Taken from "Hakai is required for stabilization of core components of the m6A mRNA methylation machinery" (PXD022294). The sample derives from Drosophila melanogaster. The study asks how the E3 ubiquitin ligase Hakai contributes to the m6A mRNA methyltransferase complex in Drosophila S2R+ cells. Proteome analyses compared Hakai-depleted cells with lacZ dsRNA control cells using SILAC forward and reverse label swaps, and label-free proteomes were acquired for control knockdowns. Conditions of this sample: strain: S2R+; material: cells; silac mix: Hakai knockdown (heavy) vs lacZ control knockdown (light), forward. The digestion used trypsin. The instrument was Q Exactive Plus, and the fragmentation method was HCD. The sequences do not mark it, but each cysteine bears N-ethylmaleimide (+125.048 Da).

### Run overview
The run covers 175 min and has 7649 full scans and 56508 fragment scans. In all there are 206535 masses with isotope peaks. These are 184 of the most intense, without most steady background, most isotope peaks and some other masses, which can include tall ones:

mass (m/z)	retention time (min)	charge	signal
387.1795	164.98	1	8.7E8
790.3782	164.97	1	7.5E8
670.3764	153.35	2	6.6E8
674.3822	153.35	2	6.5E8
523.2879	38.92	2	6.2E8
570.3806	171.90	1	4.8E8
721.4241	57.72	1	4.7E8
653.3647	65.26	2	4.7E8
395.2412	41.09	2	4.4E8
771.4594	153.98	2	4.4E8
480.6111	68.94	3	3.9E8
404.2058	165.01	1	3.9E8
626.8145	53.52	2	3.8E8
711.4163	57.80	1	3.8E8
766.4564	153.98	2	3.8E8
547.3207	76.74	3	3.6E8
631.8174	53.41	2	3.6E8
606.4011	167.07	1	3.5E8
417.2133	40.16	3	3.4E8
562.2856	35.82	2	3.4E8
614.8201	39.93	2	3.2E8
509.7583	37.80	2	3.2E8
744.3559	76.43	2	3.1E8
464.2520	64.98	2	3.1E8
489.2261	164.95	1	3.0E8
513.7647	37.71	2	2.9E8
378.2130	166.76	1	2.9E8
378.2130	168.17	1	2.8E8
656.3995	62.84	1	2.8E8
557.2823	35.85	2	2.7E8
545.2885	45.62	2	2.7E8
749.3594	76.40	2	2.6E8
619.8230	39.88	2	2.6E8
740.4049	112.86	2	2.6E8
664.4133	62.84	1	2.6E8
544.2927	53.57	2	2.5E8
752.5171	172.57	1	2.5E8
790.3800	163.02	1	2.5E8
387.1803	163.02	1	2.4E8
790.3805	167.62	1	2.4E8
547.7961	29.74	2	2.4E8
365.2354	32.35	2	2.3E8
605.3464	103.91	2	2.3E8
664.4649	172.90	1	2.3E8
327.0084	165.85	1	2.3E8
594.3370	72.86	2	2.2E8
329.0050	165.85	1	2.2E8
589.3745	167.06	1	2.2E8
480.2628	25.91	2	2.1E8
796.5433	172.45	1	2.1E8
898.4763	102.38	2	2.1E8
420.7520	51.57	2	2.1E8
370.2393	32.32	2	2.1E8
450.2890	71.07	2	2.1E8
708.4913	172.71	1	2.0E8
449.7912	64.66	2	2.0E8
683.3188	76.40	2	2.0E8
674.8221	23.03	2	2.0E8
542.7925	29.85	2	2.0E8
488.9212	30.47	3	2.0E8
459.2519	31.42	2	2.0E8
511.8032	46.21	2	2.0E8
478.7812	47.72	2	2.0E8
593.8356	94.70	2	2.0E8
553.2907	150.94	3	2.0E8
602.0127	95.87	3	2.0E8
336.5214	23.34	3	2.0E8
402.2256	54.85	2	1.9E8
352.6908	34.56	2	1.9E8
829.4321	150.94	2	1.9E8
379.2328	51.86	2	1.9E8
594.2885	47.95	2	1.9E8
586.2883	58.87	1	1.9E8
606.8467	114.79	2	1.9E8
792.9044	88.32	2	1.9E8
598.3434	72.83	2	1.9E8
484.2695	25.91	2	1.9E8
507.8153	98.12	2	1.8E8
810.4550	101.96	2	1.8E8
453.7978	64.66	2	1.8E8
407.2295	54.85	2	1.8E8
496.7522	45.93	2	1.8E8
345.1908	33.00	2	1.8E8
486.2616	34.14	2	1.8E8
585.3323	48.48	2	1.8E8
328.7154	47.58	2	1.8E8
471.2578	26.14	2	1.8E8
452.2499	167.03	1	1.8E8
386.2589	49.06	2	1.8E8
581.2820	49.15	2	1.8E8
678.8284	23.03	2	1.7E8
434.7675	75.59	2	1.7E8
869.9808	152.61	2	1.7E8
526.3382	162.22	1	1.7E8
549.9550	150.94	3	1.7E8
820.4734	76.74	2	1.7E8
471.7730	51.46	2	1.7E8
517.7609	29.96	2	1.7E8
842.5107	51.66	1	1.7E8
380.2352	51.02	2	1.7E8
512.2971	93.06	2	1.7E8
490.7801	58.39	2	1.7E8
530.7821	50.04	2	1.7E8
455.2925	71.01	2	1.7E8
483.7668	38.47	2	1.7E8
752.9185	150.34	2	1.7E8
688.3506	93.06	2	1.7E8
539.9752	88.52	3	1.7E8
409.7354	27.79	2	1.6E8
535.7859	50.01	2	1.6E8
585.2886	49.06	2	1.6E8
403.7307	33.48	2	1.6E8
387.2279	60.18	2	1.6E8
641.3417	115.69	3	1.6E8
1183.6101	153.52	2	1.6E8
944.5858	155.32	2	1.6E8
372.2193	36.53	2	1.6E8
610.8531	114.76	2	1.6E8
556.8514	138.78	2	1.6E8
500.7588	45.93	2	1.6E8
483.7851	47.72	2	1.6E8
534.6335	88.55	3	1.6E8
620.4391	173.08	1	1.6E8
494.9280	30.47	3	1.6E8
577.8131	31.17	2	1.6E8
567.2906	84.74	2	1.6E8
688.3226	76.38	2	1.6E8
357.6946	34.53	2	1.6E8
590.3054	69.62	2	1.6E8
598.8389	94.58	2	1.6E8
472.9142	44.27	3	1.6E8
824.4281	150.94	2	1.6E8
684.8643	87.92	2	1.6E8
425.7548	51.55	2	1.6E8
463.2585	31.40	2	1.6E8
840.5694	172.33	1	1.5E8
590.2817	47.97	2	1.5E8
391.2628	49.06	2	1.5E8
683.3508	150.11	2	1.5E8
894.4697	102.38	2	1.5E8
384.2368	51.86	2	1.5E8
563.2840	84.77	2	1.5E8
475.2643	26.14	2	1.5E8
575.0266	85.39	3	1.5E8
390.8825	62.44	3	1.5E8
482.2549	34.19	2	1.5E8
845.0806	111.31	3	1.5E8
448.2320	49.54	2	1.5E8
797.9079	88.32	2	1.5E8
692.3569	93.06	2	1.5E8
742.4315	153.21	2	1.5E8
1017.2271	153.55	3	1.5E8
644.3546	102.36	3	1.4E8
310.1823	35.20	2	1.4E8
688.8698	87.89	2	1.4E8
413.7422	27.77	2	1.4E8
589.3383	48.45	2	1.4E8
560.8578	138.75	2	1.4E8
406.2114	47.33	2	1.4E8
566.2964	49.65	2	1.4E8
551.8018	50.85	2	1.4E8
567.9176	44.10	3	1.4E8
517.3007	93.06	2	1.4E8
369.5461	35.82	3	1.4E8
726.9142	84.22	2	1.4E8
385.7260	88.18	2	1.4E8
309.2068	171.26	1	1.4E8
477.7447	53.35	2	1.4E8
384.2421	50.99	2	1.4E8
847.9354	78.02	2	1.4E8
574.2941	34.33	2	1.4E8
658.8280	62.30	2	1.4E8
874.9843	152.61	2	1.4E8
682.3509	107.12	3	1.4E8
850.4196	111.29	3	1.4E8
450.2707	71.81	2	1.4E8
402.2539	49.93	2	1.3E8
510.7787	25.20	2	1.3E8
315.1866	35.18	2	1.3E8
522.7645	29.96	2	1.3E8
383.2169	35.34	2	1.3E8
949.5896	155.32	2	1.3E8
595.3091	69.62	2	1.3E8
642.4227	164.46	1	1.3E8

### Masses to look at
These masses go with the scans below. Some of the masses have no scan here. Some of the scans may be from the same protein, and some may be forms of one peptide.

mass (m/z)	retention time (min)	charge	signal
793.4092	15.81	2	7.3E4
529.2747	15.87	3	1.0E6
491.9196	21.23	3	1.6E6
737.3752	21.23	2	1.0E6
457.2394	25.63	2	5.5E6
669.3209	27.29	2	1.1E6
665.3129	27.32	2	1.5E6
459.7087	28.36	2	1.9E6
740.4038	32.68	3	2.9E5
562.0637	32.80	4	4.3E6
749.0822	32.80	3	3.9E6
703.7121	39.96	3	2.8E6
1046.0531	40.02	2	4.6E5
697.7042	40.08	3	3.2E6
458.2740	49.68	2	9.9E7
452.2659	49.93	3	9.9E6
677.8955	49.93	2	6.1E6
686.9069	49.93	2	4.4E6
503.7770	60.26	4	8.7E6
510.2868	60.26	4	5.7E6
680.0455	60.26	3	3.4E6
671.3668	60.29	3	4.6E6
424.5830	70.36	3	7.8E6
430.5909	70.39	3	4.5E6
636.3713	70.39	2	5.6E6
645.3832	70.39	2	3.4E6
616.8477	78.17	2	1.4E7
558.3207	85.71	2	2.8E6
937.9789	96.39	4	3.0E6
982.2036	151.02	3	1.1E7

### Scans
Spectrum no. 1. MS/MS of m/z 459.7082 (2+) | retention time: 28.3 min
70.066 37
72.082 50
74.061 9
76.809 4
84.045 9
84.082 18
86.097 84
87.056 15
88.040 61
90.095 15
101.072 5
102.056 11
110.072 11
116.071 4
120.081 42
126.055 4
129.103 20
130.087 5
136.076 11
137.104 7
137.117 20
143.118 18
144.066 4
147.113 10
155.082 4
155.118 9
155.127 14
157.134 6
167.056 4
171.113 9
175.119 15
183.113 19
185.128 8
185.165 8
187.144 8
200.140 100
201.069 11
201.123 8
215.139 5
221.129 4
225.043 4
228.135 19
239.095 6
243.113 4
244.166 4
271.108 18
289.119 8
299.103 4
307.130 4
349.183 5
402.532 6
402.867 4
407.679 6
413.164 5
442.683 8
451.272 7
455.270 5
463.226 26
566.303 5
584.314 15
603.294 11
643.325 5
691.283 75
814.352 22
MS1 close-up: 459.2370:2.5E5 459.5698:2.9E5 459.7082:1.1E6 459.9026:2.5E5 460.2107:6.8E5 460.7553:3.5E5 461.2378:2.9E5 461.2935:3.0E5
Proposed peptides:
1. NLCNSSR (confidence 60%)
From: LD02709p (Map60, Q7K180), if the peptide is right
Peak labels: y(1) (175.119), y(3) (349.183), y(4) (463.226), y(5) (691.283), b(2) (228.135), a(1) (87.056), a(2) (200.140), immonium L/I (86.097)

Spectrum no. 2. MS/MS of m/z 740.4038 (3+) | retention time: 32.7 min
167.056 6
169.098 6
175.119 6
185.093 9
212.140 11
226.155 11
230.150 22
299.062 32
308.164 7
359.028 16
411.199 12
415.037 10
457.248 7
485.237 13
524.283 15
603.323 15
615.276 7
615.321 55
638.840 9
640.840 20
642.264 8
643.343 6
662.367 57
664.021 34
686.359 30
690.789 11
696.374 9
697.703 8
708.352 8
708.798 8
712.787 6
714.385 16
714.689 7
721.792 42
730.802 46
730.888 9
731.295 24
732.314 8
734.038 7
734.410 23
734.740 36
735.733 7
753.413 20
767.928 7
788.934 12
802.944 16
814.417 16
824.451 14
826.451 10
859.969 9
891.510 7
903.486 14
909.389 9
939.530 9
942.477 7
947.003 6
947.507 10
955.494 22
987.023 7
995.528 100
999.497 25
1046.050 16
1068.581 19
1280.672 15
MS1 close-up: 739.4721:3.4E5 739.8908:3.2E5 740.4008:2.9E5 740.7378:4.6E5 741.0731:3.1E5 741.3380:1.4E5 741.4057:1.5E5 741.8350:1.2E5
Proposed peptides:
1. KTPSSAAAPKPAIGQQAPASGQR (confidence 99%)
From: LD02709p (Map60, Q7K180)
Peak labels: y(1) (175.119), y(6) (615.321), y(6)++ (308.164), y(7) (686.359), y(8) (814.417), y(9) (942.477), y(10) (999.497), y(13) (1280.672), y(13)++ (640.840), y(15)++ (753.413), y(16)++ (788.934), y(17)++ (824.451), y(18)++ (859.969), y(19)++ (903.486), y(20)++ (947.003), y(21)++ (995.528), y(21)+++ (664.021), y(22)++ (1046.050), y(22)+++ (697.703), b(2) (230.150), b(7) (643.343), b(8) (714.385), b(10) (939.530), b(17)++ (802.944), y(21)-NH3++ (987.023), b(2)-H2O (212.140), b(8)-H2O (696.374), int. AP (169.098), int. PS (185.093), int. PK (226.155), int. PSSAAA (485.237), y(20)++ isotope (947.507)

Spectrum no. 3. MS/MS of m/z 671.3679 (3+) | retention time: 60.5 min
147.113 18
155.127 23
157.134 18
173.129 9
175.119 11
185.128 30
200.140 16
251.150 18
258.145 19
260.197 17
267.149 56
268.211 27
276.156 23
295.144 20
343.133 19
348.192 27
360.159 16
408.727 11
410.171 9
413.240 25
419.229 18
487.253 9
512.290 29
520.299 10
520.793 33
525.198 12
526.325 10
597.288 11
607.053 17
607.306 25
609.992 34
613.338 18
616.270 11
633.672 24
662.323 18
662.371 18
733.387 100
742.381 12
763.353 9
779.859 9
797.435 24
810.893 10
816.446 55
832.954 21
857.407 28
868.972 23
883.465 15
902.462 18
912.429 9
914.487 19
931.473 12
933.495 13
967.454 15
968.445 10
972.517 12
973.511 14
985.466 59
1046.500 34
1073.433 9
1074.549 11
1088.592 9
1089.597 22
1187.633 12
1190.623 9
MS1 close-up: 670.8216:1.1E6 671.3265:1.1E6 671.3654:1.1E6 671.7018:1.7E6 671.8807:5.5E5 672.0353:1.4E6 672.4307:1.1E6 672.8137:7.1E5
Proposed peptides:
1. LAYAKPNVDTPRPAIEEK (confidence 90%)
From: LD02709p (Map60, Q7K180)
Peak labels: y(1) (147.113), y(2) (276.156), y(9)++ (520.793), y(13)++ (733.387), y(14)++ (797.435), y(15)++ (832.954), y(16)++ (914.487), y(16)+++ (609.992), y(17)+++ (633.672), b(2) (185.128), b(3) (348.192), b(4) (419.229), b(9) (972.517), b(16)++ (868.972), b(17)++ (933.495), y(2)-H2O (258.145), a(2) (157.134)

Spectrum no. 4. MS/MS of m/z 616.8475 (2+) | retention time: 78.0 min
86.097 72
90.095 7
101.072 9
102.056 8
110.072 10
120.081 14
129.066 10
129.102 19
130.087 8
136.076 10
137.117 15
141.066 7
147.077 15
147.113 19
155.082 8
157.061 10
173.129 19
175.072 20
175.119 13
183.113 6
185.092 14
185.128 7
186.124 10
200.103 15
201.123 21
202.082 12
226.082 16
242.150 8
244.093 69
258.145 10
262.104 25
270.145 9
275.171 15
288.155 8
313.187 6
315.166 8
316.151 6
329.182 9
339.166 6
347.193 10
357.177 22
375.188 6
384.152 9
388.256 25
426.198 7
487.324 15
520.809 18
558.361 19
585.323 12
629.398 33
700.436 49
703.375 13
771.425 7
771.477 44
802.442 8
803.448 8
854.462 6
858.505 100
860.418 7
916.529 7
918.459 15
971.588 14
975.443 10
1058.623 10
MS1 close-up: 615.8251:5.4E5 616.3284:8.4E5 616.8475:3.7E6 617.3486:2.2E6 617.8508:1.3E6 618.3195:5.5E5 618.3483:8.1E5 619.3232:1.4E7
Proposed peptides:
1. SSSLSAAAAVLQK (confidence 99%)
From: LD02709p (Map60, Q7K180)
Peak labels: y(1) (147.113), y(2) (275.171), y(3) (388.256), y(4) (487.324), y(5) (558.361), y(6) (629.398), y(7) (700.436), y(8) (771.477), y(9) (858.505), y(10) (971.588), y(11) (1058.623), b(2) (175.072), b(3) (262.104), b(4) (375.188), y(1)-H2O (129.102), y(1)-NH3 (130.087), y(2)-NH3 (258.145), y(11)-H2O++ (520.809), b(2)-H2O (157.061), b(3)-H2O (244.093), b(4)-H2O (357.177), a(2) (147.077), a(4) (347.193), int. SL-CO (173.129), int. SL-H2O (183.113), int. SL (201.123), int. LQ (242.150), int. SSL-H2O (270.145), int. SSL (288.155), int. AAAV (313.187), immonium L/I (86.097), immonium Q (101.072)

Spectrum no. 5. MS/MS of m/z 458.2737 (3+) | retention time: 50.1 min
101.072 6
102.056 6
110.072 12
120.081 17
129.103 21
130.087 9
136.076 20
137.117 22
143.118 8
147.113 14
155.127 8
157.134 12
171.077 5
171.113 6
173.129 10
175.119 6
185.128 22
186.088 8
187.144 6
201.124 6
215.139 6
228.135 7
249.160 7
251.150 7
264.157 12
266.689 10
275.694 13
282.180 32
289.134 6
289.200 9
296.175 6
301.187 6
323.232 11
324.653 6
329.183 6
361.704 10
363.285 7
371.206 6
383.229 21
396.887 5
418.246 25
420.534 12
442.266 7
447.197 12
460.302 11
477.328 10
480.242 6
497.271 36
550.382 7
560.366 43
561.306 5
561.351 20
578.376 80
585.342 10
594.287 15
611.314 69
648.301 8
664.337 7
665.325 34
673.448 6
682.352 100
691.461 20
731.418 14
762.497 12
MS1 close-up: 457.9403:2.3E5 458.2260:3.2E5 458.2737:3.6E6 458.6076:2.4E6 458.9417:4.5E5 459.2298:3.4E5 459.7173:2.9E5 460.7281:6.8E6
Proposed peptides:
1. K(+8)LLNTLANNTPR(+10) (confidence 99%)
From: LD02709p (Map60, Q7K180)
Peak labels: y(1) (185.128), y(2) (282.180), y(3) (383.229), y(4) (497.271), y(5) (611.314), y(6) (682.352), b(3) (363.285), b(4) (477.328), b(5) (578.376), b(6) (691.461), b(7) (762.497), y(4)-NH3 (480.242), y(5)-NH3 (594.287), y(6)-H2O (664.337), y(6)-NH3 (665.325), b(4)-NH3 (460.302), b(5)-H2O (560.366), b(5)-NH3 (561.351), b(6)-H2O (673.448), a(5) (550.382), int. AN (186.088), int. TL-CO (187.144), int. TL (215.139), int. LN (228.135), int. LNT (329.183), int. LLNT (442.266)

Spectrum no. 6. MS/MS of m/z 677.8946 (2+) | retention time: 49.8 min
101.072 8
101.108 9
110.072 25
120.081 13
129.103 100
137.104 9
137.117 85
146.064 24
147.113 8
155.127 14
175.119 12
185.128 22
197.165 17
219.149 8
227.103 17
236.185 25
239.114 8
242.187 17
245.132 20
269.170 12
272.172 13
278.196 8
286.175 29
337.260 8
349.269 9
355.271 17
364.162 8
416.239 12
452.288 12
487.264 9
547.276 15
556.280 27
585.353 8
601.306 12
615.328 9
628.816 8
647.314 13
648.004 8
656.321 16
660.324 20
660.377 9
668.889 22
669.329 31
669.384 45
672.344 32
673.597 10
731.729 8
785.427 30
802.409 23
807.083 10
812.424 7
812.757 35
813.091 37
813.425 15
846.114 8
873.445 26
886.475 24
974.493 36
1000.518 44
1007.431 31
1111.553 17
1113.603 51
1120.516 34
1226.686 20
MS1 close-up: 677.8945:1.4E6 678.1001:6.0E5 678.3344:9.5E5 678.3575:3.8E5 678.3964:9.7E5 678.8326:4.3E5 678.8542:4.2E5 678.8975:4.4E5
Proposed peptides:
1. KLLNTLANNTPR (confidence 99%)
From: LD02709p (Map60, Q7K180)
Peak labels: y(1) (175.119), y(2) (272.172), y(4) (487.264), y(5) (601.306), y(6) (672.344), y(7) (785.427), y(8) (886.475), y(9) (1000.518), y(10) (1113.603), y(11) (1226.686), b(2) (242.187), b(3) (355.271), b(3)-H2O (337.260), b(4)-NH3 (452.288), a(1) (101.108), precursor-H2O++ (668.889), precursor-NH3++ (669.384), int. TLA (286.175)

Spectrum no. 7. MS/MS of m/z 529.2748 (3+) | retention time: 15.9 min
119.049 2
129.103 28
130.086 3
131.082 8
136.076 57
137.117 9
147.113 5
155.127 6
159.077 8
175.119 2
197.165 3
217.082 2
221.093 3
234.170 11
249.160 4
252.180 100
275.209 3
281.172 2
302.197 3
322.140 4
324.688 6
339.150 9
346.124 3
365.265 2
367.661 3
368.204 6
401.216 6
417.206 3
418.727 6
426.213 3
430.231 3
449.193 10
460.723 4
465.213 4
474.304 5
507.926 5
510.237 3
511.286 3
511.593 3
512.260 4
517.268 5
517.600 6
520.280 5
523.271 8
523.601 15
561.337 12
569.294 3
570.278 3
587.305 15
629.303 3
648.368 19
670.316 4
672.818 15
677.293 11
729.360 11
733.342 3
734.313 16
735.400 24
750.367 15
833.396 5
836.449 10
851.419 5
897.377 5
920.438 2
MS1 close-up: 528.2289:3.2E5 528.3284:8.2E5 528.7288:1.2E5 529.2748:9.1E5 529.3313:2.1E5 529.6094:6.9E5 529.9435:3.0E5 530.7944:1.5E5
Proposed peptides:
1. KLSEEYTSSSAQKK (confidence 99%)
From: LD02709p (Map60, Q7K180)
Peak labels: y(1) (147.113), y(2) (275.209), y(4) (474.304), y(5) (561.337), y(5)++ (281.172), y(6) (648.368), y(6)++ (324.688), y(7) (735.400), y(7)++ (368.204), y(8) (836.449), y(8)++ (418.727), y(11)++ (629.303), y(12)++ (672.818), y(13)++ (729.360), b(5) (587.305), b(6) (750.367), b(7) (851.419), b(7)++ (426.213), y(1)-H2O (129.103), y(1)-NH3 (130.086), b(5)-H2O (569.294), b(5)-NH3 (570.278), b(6)-NH3 (733.342), b(7)-H2O++ (417.206), b(8)-H2O (920.438), b(8)-H2O++ (460.723), precursor-H2O+++ (523.271), precursor-NH3+++ (523.601), int. SA-CO (131.082), int. SA (159.077), int. SE (217.082), int. SEE (346.124), immonium Y (136.076)

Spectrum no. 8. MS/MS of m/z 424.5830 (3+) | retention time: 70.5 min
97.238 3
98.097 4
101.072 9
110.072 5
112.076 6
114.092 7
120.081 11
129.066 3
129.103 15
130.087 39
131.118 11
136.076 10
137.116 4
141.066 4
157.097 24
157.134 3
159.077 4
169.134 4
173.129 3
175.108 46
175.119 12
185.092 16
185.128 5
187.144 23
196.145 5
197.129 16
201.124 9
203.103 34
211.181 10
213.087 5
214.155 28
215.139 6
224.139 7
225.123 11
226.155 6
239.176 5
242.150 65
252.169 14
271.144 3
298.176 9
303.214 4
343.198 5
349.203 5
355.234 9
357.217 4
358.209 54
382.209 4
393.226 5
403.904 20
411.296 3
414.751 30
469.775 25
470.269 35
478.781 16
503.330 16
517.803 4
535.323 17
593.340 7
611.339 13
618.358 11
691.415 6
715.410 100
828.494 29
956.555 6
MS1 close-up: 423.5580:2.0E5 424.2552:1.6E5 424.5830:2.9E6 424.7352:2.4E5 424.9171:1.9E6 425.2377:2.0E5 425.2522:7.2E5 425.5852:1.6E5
Proposed peptides:
1. TTIQLPDSLKR (confidence 99%)
From: LD02709p (Map60, Q7K180)
Peak labels: y(1) (175.119), y(2) (303.214), y(4) (503.330), y(4)++ (252.169), y(5) (618.358), y(6) (715.410), y(6)++ (358.209), y(7) (828.494), y(7)++ (414.751), y(8) (956.555), y(8)++ (478.781), y(9)++ (535.323), y(9)+++ (357.217), b(2) (203.103), y(6)-H2O++ (349.203), y(8)-H2O++ (469.775), y(8)-NH3++ (470.269), b(2)-H2O (185.092), b(3)-H2O (298.176), a(2) (175.108), int. SL-CO (173.129), int. TI-CO (187.144), int. TI-H2O (197.129), int. SL (201.124), int. PD (213.087), int. IQ-CO (214.155), int. TI (215.139), int. IQ (242.150), int. TIQ (343.198), int. IQL (355.234), immonium Q (101.072)

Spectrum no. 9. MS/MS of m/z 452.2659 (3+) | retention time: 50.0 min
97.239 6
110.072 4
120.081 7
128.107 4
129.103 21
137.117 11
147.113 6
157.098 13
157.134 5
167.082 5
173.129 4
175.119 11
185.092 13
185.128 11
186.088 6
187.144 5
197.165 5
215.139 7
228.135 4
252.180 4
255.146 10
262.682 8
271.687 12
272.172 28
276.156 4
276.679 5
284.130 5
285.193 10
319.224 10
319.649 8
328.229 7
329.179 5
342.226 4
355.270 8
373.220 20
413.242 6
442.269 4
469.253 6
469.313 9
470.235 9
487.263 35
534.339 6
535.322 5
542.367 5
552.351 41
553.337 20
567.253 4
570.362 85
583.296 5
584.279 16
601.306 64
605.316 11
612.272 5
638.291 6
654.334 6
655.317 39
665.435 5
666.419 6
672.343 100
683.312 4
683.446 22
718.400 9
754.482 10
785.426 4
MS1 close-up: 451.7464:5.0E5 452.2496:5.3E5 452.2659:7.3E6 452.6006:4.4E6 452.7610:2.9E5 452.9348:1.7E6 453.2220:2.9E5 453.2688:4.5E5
The same neutral mass as scan 6, at another charge and at about the same time. Shared peaks include scan 6's b(3), y(1), y(2), y(4), y(5), y(6) and y(7).
Proposed peptides:
1. KLLNTLANNTPR (confidence 99%)
From: LD02709p (Map60, Q7K180)
Peak labels: y(1) (175.119), y(2) (272.172), y(3) (373.220), y(4) (487.263), y(5) (601.306), y(6) (672.343), y(7) (785.426), b(3) (355.270), b(4) (469.313), b(5) (570.362), b(6) (683.446), b(6)++ (342.226), b(7) (754.482), y(2)-NH3 (255.146), y(4)-H2O (469.253), y(4)-NH3 (470.235), y(5)-H2O (583.296), y(5)-NH3 (584.279), y(6)-H2O (654.334), y(6)-NH3 (655.317), b(5)-H2O (552.351), b(5)-NH3 (553.337), b(5)-H2O++ (276.679), b(6)-H2O (665.435), b(6)-NH3 (666.419), a(5) (542.367), int. LA-CO (157.134), int. LA (185.128), int. AN (186.088), int. TL-CO (187.144), int. TL (215.139), int. LN (228.135), int. LLNT (442.269)

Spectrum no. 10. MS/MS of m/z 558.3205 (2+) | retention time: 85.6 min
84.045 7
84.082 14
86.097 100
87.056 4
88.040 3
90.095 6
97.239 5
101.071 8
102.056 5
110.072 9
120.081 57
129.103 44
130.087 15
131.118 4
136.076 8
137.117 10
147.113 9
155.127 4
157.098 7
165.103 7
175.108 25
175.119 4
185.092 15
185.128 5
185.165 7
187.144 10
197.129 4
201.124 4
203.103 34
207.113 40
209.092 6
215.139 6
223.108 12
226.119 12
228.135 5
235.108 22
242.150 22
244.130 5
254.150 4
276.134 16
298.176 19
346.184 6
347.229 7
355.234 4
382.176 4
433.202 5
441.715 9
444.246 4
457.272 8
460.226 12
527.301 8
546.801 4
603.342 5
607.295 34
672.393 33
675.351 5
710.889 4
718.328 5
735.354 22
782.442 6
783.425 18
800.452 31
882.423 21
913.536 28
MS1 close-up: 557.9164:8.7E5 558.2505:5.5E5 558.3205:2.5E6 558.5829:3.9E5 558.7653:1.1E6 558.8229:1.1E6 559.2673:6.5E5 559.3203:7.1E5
Relative to scan 8, the neutral mass is about 156.10 Da lighter. The peaks in common include scan 8's b(2). Moved by the same mass, divided by the ion's charge: that scan's y(2) to 147.113 (y(1) here), y(4) to 347.229 (y(3) here), y(7) to 672.393 (y(6) here), y(8) to 800.452 (y(7) here), y(9)++ to 457.272 (y(8)++ here).
Proposed peptides:
1. TTIQLPDSLK (confidence 99%)
From: LD02709p (Map60, Q7K180)
Peak labels: y(1) (147.113), y(3) (347.229), y(6) (672.393), y(7) (800.452), y(8) (913.536), y(8)++ (457.272), b(2) (203.103), b(4) (444.246), y(1)-H2O (129.103), y(1)-NH3 (130.087), y(7)-H2O (782.442), y(7)-NH3 (783.425), b(2)-H2O (185.092), b(3)-H2O (298.176), a(2) (175.108), int. IQL (355.234), immonium Q-NH3 (84.045), immonium K-NH3 (84.082), immonium L/I (86.097), immonium D (88.040), immonium Q (101.071)
Apparently also in the isolation window: SFFQFNGGGR [z=2] - y(1) (175.119), b(2) (235.108), y(4) (346.184), b(3) (382.176), y(5) (460.226), y(6) (607.295), y(7) (735.354), y(8) (882.423)

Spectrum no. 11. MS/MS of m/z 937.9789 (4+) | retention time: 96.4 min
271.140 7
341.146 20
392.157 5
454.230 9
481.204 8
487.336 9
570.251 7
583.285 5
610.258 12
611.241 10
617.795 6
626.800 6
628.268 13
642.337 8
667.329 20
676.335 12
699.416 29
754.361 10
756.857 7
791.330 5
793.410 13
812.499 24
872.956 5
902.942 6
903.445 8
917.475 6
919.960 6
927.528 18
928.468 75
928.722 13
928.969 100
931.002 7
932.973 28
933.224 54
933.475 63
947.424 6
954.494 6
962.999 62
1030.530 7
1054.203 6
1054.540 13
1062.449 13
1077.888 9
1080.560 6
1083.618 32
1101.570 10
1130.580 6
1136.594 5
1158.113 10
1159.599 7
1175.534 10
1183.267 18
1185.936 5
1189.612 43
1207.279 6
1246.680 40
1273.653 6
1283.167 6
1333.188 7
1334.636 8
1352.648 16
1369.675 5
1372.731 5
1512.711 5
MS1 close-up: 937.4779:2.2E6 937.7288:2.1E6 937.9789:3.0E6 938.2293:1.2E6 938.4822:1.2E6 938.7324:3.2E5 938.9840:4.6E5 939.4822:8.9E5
Proposed peptides:
1. QAASSAAATSVHTSVPDQLPAGNNVVHTTTAQLM(ox)QVK picked at isotope +2 (confidence 90%)
From: LD02709p (Map60, Q7K180)
Peak labels: y(10) (1136.594), y(11) (1273.653), y(12) (1372.731), y(18)++ (962.999), y(18)+++ (642.337), y(22)++ (1189.612), y(25)++ (1333.188), y(29)+++ (1030.530), y(30)+++ (1054.203), y(31)+++ (1077.888), y(32)+++ (1101.570), y(33)+++ (1130.580), y(34)+++ (1159.599), y(35)+++ (1183.267), b(3) (271.140), b(15) (1369.675), y(8)-NH3 (917.475), y(18)-CH4SO++ (931.002), y(18)-NH3++ (954.494), b(4)-NH3 (341.146), b(7)-NH3 (570.251), b(13)-H2O++ (583.285), b(14)-H2O++ (626.800), b(15)-NH3 (1352.648), b(15)-H2O++ (676.335), b(19)-H2O++ (902.942), b(19)-NH3++ (903.445), precursor-H2O++++ (932.973), precursor-NH3++++ (933.224), int. PDQL (454.230), precursor-NH3++++ isotope (933.475), y(30)+++ isotope (1054.540)

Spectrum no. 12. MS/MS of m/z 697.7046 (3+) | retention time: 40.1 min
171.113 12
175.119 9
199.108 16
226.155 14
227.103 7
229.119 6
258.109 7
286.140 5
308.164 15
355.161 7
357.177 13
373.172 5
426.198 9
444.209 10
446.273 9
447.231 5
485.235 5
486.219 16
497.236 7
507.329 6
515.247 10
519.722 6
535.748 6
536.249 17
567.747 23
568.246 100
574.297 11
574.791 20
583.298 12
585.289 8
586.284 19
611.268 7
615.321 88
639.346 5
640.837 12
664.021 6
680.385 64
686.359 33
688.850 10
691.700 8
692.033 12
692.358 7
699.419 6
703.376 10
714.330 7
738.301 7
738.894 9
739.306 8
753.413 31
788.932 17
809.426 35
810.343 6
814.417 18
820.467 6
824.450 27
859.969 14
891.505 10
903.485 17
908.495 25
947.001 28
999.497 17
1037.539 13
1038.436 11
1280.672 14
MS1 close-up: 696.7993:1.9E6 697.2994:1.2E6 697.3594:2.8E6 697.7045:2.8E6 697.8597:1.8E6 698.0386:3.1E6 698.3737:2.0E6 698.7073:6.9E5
Against scan 2, the neutral mass is about 128.10 Da lighter. The peaks in common include scan 2's y(13)++, y(15)++, y(16)++, y(17)++, y(18)++, y(19)++, y(20)++ and y(21)+++. Moved by the same mass, divided by the ion's charge: that scan's b(7) to 515.247 (b(6) here), b(8) to 586.284 (b(7) here), b(17)++ to 738.894 (b(16)++ here).
Proposed peptides:
1. TPSSAAAPKPAIGQQAPASGQR (confidence 99%)
From: LD02709p (Map60, Q7K180)
Peak labels: y(1) (175.119), y(4) (447.231), y(6) (615.321), y(6)++ (308.164), y(7) (686.359), y(8) (814.417), y(10) (999.497), y(13) (1280.672), y(13)++ (640.837), y(15)++ (753.413), y(16)++ (788.932), y(17)++ (824.450), y(18)++ (859.969), y(19)++ (903.485), y(20)++ (947.001), y(21)+++ (664.021), b(2) (199.108), b(3) (286.140), b(4) (373.172), b(5) (444.209), b(6) (515.247), b(7) (586.284), b(14)++ (639.346), b(15)++ (703.376), b(16)++ (738.894), b(4)-H2O (355.161), b(5)-H2O (426.198), b(6)-H2O (497.236), a(2) (171.113), precursor-H2O+++ (691.700), precursor-NH3+++ (692.033), int. PK (226.155), int. PSSAAA (485.235), int. PKPAI (507.329)
Apparently also in the isolation window: LDQEVEPHSALR [z=2] - b(2) (229.119), b(3) (357.177), y(4) (446.273), b(4) (486.219), b(5) (585.289), y(6) (680.385), b(6) (714.330), y(7) (809.426), y(8) (908.495), y(9) (1037.539)

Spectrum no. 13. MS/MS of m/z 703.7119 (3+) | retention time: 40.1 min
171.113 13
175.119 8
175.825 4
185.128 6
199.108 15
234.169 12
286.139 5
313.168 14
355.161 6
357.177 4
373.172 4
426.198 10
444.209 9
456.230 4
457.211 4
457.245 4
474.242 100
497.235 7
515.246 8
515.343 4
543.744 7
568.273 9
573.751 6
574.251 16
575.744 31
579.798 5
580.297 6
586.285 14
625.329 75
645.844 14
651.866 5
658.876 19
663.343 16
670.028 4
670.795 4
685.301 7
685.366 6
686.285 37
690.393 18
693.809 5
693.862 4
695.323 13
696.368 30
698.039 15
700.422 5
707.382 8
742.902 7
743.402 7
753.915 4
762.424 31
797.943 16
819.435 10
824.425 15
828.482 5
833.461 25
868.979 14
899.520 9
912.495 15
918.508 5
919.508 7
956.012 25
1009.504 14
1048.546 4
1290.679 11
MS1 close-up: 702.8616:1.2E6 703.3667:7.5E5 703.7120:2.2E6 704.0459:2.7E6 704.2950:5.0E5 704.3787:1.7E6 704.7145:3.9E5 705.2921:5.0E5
Against scan 12, this peptide measures about 18.02 Da heavier. Recurring here: that scan's b(2), b(3), b(4), b(5), b(6) and b(7). Moved by the same mass, divided by the ion's charge: that scan's y(15)++ to 762.424, y(16)++ to 797.943, y(17)++ to 833.461, y(18)++ to 868.979, y(19)++ to 912.495.
Proposed peptides:
1. TPSSAAAPK(+8)PAIGQQAPASGQR(+10) (confidence 99%)
From: LD02709p (Map60, Q7K180)
Peak labels: y(1) (185.128), y(4) (457.245), y(6) (625.329), y(6)++ (313.168), y(7) (696.368), y(8) (824.425), y(10) (1009.504), y(13) (1290.679), y(13)++ (645.844), y(15)++ (762.424), y(16)++ (797.943), y(17)++ (833.461), y(18)++ (868.979), y(19)++ (912.495), y(20)++ (956.012), y(21)+++ (670.028), b(2) (199.108), b(3) (286.139), b(4) (373.172), b(5) (444.209), b(6) (515.246), b(7) (586.285), b(15)++ (707.382), b(16)++ (742.902), y(15)-NH3++ (753.915), b(4)-H2O (355.161), b(5)-H2O (426.198), b(6)-H2O (497.235), b(7)-H2O (568.273), a(2) (171.113), precursor-NH3+++ (698.039), int. PK(+8) (234.169), int. PK(+8)PAI (515.343), b(16)++ isotope (743.402)

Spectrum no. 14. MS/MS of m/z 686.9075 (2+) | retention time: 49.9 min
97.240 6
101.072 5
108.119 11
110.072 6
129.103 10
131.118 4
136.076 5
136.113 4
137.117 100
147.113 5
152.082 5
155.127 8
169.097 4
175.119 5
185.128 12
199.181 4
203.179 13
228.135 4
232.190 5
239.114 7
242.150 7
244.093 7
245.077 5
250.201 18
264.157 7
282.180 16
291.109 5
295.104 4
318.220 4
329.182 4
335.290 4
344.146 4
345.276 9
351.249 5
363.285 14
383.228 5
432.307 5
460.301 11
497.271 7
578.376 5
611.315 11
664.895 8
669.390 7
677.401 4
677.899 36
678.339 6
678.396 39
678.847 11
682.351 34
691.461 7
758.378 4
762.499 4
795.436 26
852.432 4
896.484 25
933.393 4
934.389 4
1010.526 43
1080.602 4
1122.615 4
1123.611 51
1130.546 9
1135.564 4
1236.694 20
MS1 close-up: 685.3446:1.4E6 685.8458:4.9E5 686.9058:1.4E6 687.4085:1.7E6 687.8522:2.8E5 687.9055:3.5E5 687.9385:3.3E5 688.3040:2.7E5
The same neutral mass as scan 5, at another charge and at about the same time. Recurring here: that scan's b(6), b(7), y(1), y(2), y(3), y(4), y(5) and y(6).
Proposed peptides:
1. K(+8)LLNTLANNTPR(+10) (confidence 99%)
From: LD02709p (Map60, Q7K180)
Peak labels: y(1) (185.128), y(2) (282.180), y(3) (383.228), y(4) (497.271), y(5) (611.315), y(6) (682.351), y(7) (795.436), y(8) (896.484), y(9) (1010.526), y(10) (1123.611), y(11) (1236.694), b(2) (250.201), b(3) (363.285), b(5) (578.376), b(6) (691.461), b(7) (762.499), b(2)-H2O (232.190), b(3)-H2O (345.276), b(4)-NH3 (460.301), a(3) (335.290), precursor-H2O++ (677.899), precursor-NH3++ (678.396), int. LN (228.135), int. LNT (329.182)

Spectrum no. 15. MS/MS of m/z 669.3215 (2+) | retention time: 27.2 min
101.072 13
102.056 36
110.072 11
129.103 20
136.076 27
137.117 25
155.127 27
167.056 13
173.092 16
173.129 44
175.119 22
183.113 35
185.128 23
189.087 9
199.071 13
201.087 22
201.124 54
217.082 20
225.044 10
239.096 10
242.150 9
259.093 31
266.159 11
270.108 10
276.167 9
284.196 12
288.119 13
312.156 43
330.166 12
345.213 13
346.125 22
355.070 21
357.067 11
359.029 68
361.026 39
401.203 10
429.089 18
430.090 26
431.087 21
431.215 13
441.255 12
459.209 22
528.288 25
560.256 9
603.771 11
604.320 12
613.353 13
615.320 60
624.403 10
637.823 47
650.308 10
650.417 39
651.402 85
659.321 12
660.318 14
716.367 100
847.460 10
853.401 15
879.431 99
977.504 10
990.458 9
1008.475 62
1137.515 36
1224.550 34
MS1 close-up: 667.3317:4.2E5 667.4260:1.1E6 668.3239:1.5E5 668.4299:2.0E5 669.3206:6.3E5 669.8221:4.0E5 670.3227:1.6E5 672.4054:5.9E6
Proposed peptides:
1. LSEEYTSSSAQK(+8) (confidence 99%)
From: LD02709p (Map60, Q7K180)
Peak labels: y(1) (155.127), y(4) (441.255), y(5) (528.288), y(6) (615.320), y(7) (716.367), y(8) (879.431), y(9) (1008.475), y(10) (1137.515), y(11) (1224.550), b(2) (201.124), b(3) (330.166), b(4) (459.209), y(1)-H2O (137.117), y(2)-NH3 (266.159), y(8)-H2O++ (431.215), y(9)-H2O (990.458), y(10)-H2O++ (560.256), y(11)-H2O++ (603.771), b(2)-H2O (183.113), b(3)-H2O (312.156), a(2) (173.129), precursor-H2O++ (660.318), int. TS (189.087), int. SE-H2O (199.071), int. SE (217.082), int. EE (259.093), int. SEE (346.125), immonium Q (101.072), immonium E (102.056), immonium Y (136.076)

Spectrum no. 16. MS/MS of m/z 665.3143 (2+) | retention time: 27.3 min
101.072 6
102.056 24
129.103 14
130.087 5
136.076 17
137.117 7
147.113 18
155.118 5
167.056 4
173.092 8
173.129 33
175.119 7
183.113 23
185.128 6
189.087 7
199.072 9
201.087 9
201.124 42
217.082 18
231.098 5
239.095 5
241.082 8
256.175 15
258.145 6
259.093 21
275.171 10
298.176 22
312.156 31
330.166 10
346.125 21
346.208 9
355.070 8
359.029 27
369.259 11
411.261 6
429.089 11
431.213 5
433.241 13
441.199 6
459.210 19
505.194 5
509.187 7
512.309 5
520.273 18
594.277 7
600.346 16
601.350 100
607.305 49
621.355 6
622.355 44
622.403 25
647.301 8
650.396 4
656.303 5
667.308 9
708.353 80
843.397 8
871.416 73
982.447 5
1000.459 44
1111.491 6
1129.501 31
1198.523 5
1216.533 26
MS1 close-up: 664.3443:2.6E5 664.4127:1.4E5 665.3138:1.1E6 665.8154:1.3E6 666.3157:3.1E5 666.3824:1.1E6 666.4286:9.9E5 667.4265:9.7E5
Compared with scan 15, the neutral mass is about 8.01 Da lighter. Shared peaks include that scan's b(2), b(3) and b(4). Moved by the same mass: that scan's y(1) to 147.113, y(4) to 433.241, y(5) to 520.273, y(6) to 607.305, y(7) to 708.353.
Proposed peptides:
1. LSEEYTSSSAQK (confidence 99%)
From: LD02709p (Map60, Q7K180)
Peak labels: y(1) (147.113), y(2) (275.171), y(3) (346.208), y(4) (433.241), y(5) (520.273), y(6) (607.305), y(7) (708.353), y(8) (871.416), y(9) (1000.459), y(10) (1129.501), y(11) (1216.533), b(2) (201.124), b(3) (330.166), b(4) (459.210), y(1)-H2O (129.103), y(1)-NH3 (130.087), y(2)-NH3 (258.145), y(9)-H2O (982.447), y(10)-H2O (1111.491), y(11)-H2O (1198.523), b(2)-H2O (183.113), b(3)-H2O (312.156), b(4)-H2O (441.199), a(2) (173.129), a(4) (431.213), precursor-H2O++ (656.303), int. TS (189.087), int. SE-H2O (199.072), int. SE (217.082), int. EE-CO (231.098), int. EE-H2O (241.082), int. EE (259.093), int. SEE (346.125), int. SEEY (509.187), immonium Q (101.072), immonium E (102.056), immonium Y (136.076)

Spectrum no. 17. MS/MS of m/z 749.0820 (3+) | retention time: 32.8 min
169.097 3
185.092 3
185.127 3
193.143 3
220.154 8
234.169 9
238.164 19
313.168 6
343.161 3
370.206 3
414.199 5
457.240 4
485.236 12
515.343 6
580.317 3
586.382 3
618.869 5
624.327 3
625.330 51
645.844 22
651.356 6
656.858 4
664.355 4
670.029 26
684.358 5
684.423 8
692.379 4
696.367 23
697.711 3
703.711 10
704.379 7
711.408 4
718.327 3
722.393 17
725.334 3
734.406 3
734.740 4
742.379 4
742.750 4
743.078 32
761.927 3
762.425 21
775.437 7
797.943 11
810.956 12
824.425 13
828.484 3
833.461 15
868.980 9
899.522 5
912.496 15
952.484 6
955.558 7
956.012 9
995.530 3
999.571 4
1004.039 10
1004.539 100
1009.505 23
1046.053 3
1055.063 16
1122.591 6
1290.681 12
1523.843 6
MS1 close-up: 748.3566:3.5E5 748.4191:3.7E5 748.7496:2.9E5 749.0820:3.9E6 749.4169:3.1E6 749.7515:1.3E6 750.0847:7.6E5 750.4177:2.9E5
Relative to scan 13, the neutral mass is about 136.11 Da heavier. Recurring here: that scan's y(13)++, y(15)++, y(16)++, y(17)++, y(18)++, y(19)++, y(20)++ and y(21)+++. Moved by the same mass, divided by the ion's charge: scan 13's b(5) to 580.317 (b(6) here), b(6) to 651.356 (b(7) here), b(7) to 722.393 (b(8) here), b(15)++ to 775.437 (b(16)++ here), b(16)++ to 810.956 (b(17)++ here).
Proposed peptides:
1. K(+8)TPSSAAAPK(+8)PAIGQQAPASGQR(+10) (confidence 99%)
From: LD02709p (Map60, Q7K180)
Peak labels: y(1) (185.127), y(3) (370.206), y(4) (457.240), y(6) (625.330), y(6)++ (313.168), y(7) (696.367), y(8) (824.425), y(9) (952.484), y(10) (1009.505), y(11) (1122.591), y(13) (1290.681), y(13)++ (645.844), y(15) (1523.843), y(15)++ (762.425), y(16)++ (797.943), y(17)++ (833.461), y(18)++ (868.980), y(19)++ (912.496), y(20)++ (956.012), y(21)++ (1004.539), y(21)+++ (670.029), y(22)++ (1055.063), y(22)+++ (703.711), b(2) (238.164), b(6) (580.317), b(7) (651.356), b(8) (722.393), b(10) (955.558), b(13)++ (618.869), b(15)++ (711.408), b(16)++ (775.437), b(17)++ (810.956), y(21)-H2O++ (995.530), y(22)-H2O++ (1046.053), b(2)-H2O (220.154), b(8)-H2O (704.379), precursor-H2O+++ (743.078), int. AP (169.097), int. PS (185.092), int. PK(+8) (234.169), int. PSSA (343.161), int. PSSAA (414.199), int. PSSAAA (485.236), int. PK(+8)PAI (515.343)

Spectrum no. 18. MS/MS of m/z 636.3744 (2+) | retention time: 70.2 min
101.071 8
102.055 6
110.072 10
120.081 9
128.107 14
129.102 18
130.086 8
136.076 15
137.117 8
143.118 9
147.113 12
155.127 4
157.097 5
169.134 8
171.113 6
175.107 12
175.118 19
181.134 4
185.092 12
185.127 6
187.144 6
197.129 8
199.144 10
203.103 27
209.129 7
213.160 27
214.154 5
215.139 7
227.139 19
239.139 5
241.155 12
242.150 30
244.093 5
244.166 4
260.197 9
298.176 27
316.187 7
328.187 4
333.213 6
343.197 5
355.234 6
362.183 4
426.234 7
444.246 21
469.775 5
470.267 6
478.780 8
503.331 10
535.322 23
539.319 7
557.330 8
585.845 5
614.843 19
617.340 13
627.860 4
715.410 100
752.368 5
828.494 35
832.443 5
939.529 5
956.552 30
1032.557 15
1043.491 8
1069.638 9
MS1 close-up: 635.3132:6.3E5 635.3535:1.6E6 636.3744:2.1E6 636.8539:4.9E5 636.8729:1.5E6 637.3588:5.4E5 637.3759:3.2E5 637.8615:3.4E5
The same neutral mass as scan 8, in a different charge state and at about the same time. Shared peaks include that scan's b(2), y(1), y(4), y(6), y(7), y(8), y(8)++ and y(9)++.
Proposed peptides:
1. TTIQLPDSLKR (confidence 99%)
From: LD02709p (Map60, Q7K180)
Peak labels: y(1) (175.118), y(4) (503.331), y(6) (715.410), y(7) (828.494), y(8) (956.552), y(8)++ (478.780), y(9) (1069.638), y(9)++ (535.322), y(10)++ (585.845), b(2) (203.103), b(3) (316.187), b(4) (444.246), b(5) (557.330), y(8)-NH3 (939.529), y(8)-H2O++ (469.775), y(8)-NH3++ (470.267), b(2)-H2O (185.092), b(3)-H2O (298.176), b(4)-H2O (426.234), b(5)-H2O (539.319), a(2) (175.107), precursor-NH3++ (627.860), int. TI-CO (187.144), int. TI-H2O (197.129), int. IQ-CO (214.154), int. TI (215.139), int. IQ (242.150), int. TIQ (343.197), int. IQL (355.234), immonium Q (101.071)

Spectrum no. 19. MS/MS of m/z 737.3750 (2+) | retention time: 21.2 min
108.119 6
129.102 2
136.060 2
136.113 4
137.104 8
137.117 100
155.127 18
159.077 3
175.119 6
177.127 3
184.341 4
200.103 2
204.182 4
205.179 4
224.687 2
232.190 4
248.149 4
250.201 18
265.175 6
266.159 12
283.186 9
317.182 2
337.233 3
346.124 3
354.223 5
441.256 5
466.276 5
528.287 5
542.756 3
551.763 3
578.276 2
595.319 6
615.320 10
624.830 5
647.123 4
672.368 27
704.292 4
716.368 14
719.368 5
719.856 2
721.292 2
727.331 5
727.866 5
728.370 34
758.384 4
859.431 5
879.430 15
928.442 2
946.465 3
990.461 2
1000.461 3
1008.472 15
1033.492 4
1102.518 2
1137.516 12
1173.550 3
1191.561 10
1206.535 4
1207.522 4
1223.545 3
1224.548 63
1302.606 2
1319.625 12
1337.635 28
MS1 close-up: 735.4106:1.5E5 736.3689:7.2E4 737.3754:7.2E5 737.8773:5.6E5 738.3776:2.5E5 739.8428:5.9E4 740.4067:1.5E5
Compared with scan 15, this peptide measures about 136.11 Da heavier. The peaks in common include scan 15's y(4), y(5), y(6), y(7), y(8), y(9), y(10) and y(11). Moved by the same mass: scan 15's b(2) to 337.233 (b(3) here), b(3) to 466.276 (b(4) here), b(4) to 595.319 (b(5) here).
Proposed peptides:
1. K(+8)LSEEYTSSSAQK(+8) (confidence 99%)
From: LD02709p (Map60, Q7K180)
Peak labels: y(1) (155.127), y(2) (283.186), y(3) (354.223), y(4) (441.256), y(5) (528.287), y(6) (615.320), y(7) (716.368), y(8) (879.430), y(9) (1008.472), y(10) (1137.516), y(11) (1224.548), y(12) (1337.635), b(2) (250.201), b(3) (337.233), b(4) (466.276), b(5) (595.319), b(6) (758.384), b(7) (859.431), b(8) (946.465), b(9) (1033.492), b(11) (1191.561), b(12) (1319.625), y(1)-H2O (137.117), y(2)-H2O (265.175), y(2)-NH3 (266.159), y(9)-H2O (990.461), y(11)-H2O (1206.535), y(11)-NH3 (1207.522), b(2)-H2O (232.190), b(10)-H2O (1102.518), b(10)-H2O++ (551.763), b(11)-H2O (1173.550), b(12)-NH3 (1302.606), precursor-H2O++ (728.370), int. SA (159.077), int. AQ (200.103), int. SEE (346.124)

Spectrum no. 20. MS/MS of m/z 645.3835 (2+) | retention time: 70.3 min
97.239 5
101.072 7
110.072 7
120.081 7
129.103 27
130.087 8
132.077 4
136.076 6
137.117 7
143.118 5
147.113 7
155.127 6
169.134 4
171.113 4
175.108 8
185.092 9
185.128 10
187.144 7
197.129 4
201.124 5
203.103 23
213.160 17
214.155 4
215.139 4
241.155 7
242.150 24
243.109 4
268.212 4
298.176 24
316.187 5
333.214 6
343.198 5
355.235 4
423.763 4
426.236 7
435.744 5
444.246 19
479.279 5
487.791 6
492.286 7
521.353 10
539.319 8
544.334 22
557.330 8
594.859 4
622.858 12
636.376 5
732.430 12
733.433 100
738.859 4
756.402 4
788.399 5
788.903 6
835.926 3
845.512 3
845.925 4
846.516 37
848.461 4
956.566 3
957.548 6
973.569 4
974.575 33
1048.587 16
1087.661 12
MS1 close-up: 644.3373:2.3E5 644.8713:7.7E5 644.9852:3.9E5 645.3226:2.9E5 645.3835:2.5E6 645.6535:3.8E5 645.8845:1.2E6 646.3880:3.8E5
Compared with scan 18, this peptide measures about 18.02 Da heavier. Shared peaks include that scan's b(2), b(3), b(4) and b(5). Shifted by that mass, divided by the ion's charge: that scan's y(4) to 521.353, y(6) to 733.433, y(7) to 846.516, y(8) to 974.575, y(8)++ to 487.791.
Proposed peptides:
1. TTIQLPDSLK(+8)R(+10) (confidence 99%)
From: LD02709p (Map60, Q7K180)
Peak labels: y(1) (185.128), y(4) (521.353), y(5) (636.376), y(6) (733.433), y(7) (846.516), y(7)++ (423.763), y(8) (974.575), y(8)++ (487.791), y(9) (1087.661), y(9)++ (544.334), y(10)++ (594.859), b(2) (203.103), b(3) (316.187), b(4) (444.246), b(5) (557.330), y(8)-H2O (956.566), y(8)-NH3 (957.548), y(8)-NH3++ (479.279), b(2)-H2O (185.092), b(3)-H2O (298.176), b(4)-H2O (426.236), b(5)-H2O (539.319), a(2) (175.108), int. TI-CO (187.144), int. TI-H2O (197.129), int. SL (201.124), int. IQ-CO (214.155), int. TI (215.139), int. IQ (242.150), int. TIQ (343.198), int. IQL (355.235), immonium Q (101.072)

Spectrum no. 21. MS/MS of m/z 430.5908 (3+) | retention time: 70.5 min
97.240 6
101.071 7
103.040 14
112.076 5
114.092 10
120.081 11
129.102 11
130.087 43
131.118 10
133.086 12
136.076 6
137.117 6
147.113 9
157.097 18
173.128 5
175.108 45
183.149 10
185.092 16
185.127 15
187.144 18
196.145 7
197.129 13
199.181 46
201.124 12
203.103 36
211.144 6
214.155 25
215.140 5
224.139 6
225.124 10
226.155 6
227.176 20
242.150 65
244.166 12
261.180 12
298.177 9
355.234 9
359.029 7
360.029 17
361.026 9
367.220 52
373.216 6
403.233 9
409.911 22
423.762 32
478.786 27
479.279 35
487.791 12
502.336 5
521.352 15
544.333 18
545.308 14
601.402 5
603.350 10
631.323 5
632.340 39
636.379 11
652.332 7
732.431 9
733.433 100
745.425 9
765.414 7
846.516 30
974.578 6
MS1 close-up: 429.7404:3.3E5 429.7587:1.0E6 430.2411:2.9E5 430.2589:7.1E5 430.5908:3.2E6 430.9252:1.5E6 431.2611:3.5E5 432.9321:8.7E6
Same neutral mass as scan 20, in a different charge state and at about the same time. The peaks in common include that scan's y(4), y(5), y(6), y(7), y(7)++, y(8), y(8)++ and y(9)++.
Proposed peptides:
1. TTIQLPDSLK(+8)R(+10) (confidence 99%)
From: LD02709p (Map60, Q7K180)
Peak labels: y(1) (185.127), y(4) (521.352), y(4)++ (261.180), y(5) (636.379), y(6) (733.433), y(6)++ (367.220), y(7) (846.516), y(7)++ (423.762), y(8) (974.578), y(8)++ (487.791), y(9)++ (544.333), b(2) (203.103), y(8)-H2O++ (478.786), y(8)-NH3++ (479.279), b(2)-H2O (185.092), b(3)-H2O (298.177), a(2) (175.108), int. SL-CO (173.128), int. LP-CO (183.149), int. TI-CO (187.144), int. TI-H2O (197.129), int. SL (201.124), int. LP (211.144), int. IQ-CO (214.155), int. TI (215.140), int. IQ (242.150), int. IQL (355.234), immonium Q (101.071)

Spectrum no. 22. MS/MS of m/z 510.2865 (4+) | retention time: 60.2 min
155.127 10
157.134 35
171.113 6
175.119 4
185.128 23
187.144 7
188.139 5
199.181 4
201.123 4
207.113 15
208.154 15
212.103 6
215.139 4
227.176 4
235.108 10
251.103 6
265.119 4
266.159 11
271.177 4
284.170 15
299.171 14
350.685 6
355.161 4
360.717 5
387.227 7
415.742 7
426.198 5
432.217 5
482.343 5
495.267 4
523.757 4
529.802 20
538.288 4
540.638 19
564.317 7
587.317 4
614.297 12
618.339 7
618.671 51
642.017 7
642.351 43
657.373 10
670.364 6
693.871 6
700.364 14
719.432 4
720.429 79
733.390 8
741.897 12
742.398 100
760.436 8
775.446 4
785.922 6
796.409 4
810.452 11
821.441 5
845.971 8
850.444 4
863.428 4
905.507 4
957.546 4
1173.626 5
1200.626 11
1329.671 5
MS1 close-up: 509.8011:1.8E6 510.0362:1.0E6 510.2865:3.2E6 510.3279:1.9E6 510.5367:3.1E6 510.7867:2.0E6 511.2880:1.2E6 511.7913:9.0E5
Against scan 3, this peptide measures about 26.04 Da heavier. Recurring here: scan 3's b(2). Moved by the same mass, divided by the ion's charge: that scan's y(14)++ to 810.452, y(15)++ to 845.971, y(16)+++ to 618.671, y(17)+++ to 642.351.
Proposed peptides:
1. LAYAK(+8)PNVDTPR(+10)PAIEEK(+8) (confidence 99%)
From: LD02709p (Map60, Q7K180)
Peak labels: y(1) (155.127), y(2) (284.170), y(3)++ (207.113), y(5)++ (299.171), y(8) (957.546), y(9)++ (529.802), y(10) (1173.626), y(10)++ (587.317), y(12)++ (693.871), y(13)++ (742.398), y(13)+++ (495.267), y(14)++ (810.452), y(14)+++ (540.638), y(15)++ (845.971), y(15)+++ (564.317), y(16)+++ (618.671), y(17)+++ (642.351), b(2) (185.128), y(2)-H2O (266.159), y(13)-H2O++ (733.390), a(2) (157.134), int. AK(+8) (208.154), int. PN (212.103), int. AY (235.108), int. PNVD (426.198)

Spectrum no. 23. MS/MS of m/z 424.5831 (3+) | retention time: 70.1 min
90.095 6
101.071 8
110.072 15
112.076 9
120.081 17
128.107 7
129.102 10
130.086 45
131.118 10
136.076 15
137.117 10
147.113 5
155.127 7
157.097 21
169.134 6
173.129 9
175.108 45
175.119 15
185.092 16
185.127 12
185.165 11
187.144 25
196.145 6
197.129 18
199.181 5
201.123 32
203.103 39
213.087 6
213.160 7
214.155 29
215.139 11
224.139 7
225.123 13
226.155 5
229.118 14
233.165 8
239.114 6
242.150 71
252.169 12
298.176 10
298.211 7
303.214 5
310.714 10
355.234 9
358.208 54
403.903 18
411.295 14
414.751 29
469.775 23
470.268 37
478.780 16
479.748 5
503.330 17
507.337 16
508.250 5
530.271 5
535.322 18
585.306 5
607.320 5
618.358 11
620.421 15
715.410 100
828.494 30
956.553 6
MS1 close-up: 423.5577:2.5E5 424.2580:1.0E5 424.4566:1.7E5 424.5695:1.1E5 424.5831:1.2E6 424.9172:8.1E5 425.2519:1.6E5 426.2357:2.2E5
The same precursor as scan 8 and at about the same time. Recurring here: that scan's y(5), y(6), y(6)++, y(7), y(7)++, y(8), y(8)++ and y(9)++.
Proposed peptides:
1. TTIQLPDSLKR (confidence 99%)
From: LD02709p (Map60, Q7K180)
Peak labels: y(1) (175.119), y(2) (303.214), y(4) (503.330), y(4)++ (252.169), y(5) (618.358), y(6) (715.410), y(6)++ (358.208), y(7) (828.494), y(7)++ (414.751), y(8) (956.553), y(8)++ (478.780), y(9)++ (535.322), b(2) (203.103), y(8)-H2O++ (469.775), y(8)-NH3++ (470.268), b(2)-H2O (185.092), b(3)-H2O (298.176), a(2) (175.108), int. SL-CO (173.129), int. TI-CO (187.144), int. TI-H2O (197.129), int. SL (201.123), int. PD (213.087), int. IQ-CO (214.155), int. TI (215.139), int. IQ (242.150), int. IQL (355.234), immonium Q (101.071)

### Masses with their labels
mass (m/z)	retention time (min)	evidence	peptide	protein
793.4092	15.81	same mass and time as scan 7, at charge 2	KLSEEYTSSSAQKK	Map60
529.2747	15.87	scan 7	KLSEEYTSSSAQKK	Map60
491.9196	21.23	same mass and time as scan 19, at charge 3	K(+8)LSEEYTSSSAQK(+8)	Map60
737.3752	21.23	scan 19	K(+8)LSEEYTSSSAQK(+8)	Map60
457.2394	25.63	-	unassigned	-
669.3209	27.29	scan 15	LSEEYTSSSAQK(+8)	Map60
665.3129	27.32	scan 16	LSEEYTSSSAQK	Map60
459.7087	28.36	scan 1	NLCNSSR (uncertain)	Map60, if the peptide is right
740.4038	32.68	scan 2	KTPSSAAAPKPAIGQQAPASGQR	Map60
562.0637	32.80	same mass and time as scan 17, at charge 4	K(+8)TPSSAAAPK(+8)PAIGQQAPASGQR(+10)	Map60
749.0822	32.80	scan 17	K(+8)TPSSAAAPK(+8)PAIGQQAPASGQR(+10)	Map60
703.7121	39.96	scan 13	TPSSAAAPK(+8)PAIGQQAPASGQR(+10)	Map60
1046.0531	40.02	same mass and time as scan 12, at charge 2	TPSSAAAPKPAIGQQAPASGQR	Map60
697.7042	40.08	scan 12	TPSSAAAPKPAIGQQAPASGQR	Map60
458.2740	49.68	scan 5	K(+8)LLNTLANNTPR(+10)	Map60
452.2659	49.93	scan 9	KLLNTLANNTPR	Map60
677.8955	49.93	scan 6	KLLNTLANNTPR	Map60
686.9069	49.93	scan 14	K(+8)LLNTLANNTPR(+10)	Map60
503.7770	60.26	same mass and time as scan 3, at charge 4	LAYAKPNVDTPRPAIEEK	Map60
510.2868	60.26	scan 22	LAYAK(+8)PNVDTPR(+10)PAIEEK(+8)	Map60
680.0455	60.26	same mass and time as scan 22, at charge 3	LAYAK(+8)PNVDTPR(+10)PAIEEK(+8)	Map60
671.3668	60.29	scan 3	LAYAKPNVDTPRPAIEEK	Map60
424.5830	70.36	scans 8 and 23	TTIQLPDSLKR	Map60
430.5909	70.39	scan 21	TTIQLPDSLK(+8)R(+10)	Map60
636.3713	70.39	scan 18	TTIQLPDSLKR	Map60
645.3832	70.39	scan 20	TTIQLPDSLK(+8)R(+10)	Map60
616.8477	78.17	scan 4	SSSLSAAAAVLQK	Map60
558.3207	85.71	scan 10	TTIQLPDSLK	Map60
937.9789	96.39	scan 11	QAASSAAATSVHTSVPDQLPAGNNVVHTTTAQLM(ox)QVK picked at isotope +2	Map60
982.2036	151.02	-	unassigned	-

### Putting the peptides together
- Scans 2, 3, 4, 5, 6, 7, 8, 9, 10, 11, 12, 13, 14, 15, 16, 17, 18, 19, 20, 21, 22 and 23: 11 peptides of LD02709p (Map60, Q7K180). These scans cover residues 151-193, 200-222, 228-252 and 261-297 of its 440 residues. Scan 1 may belong here too.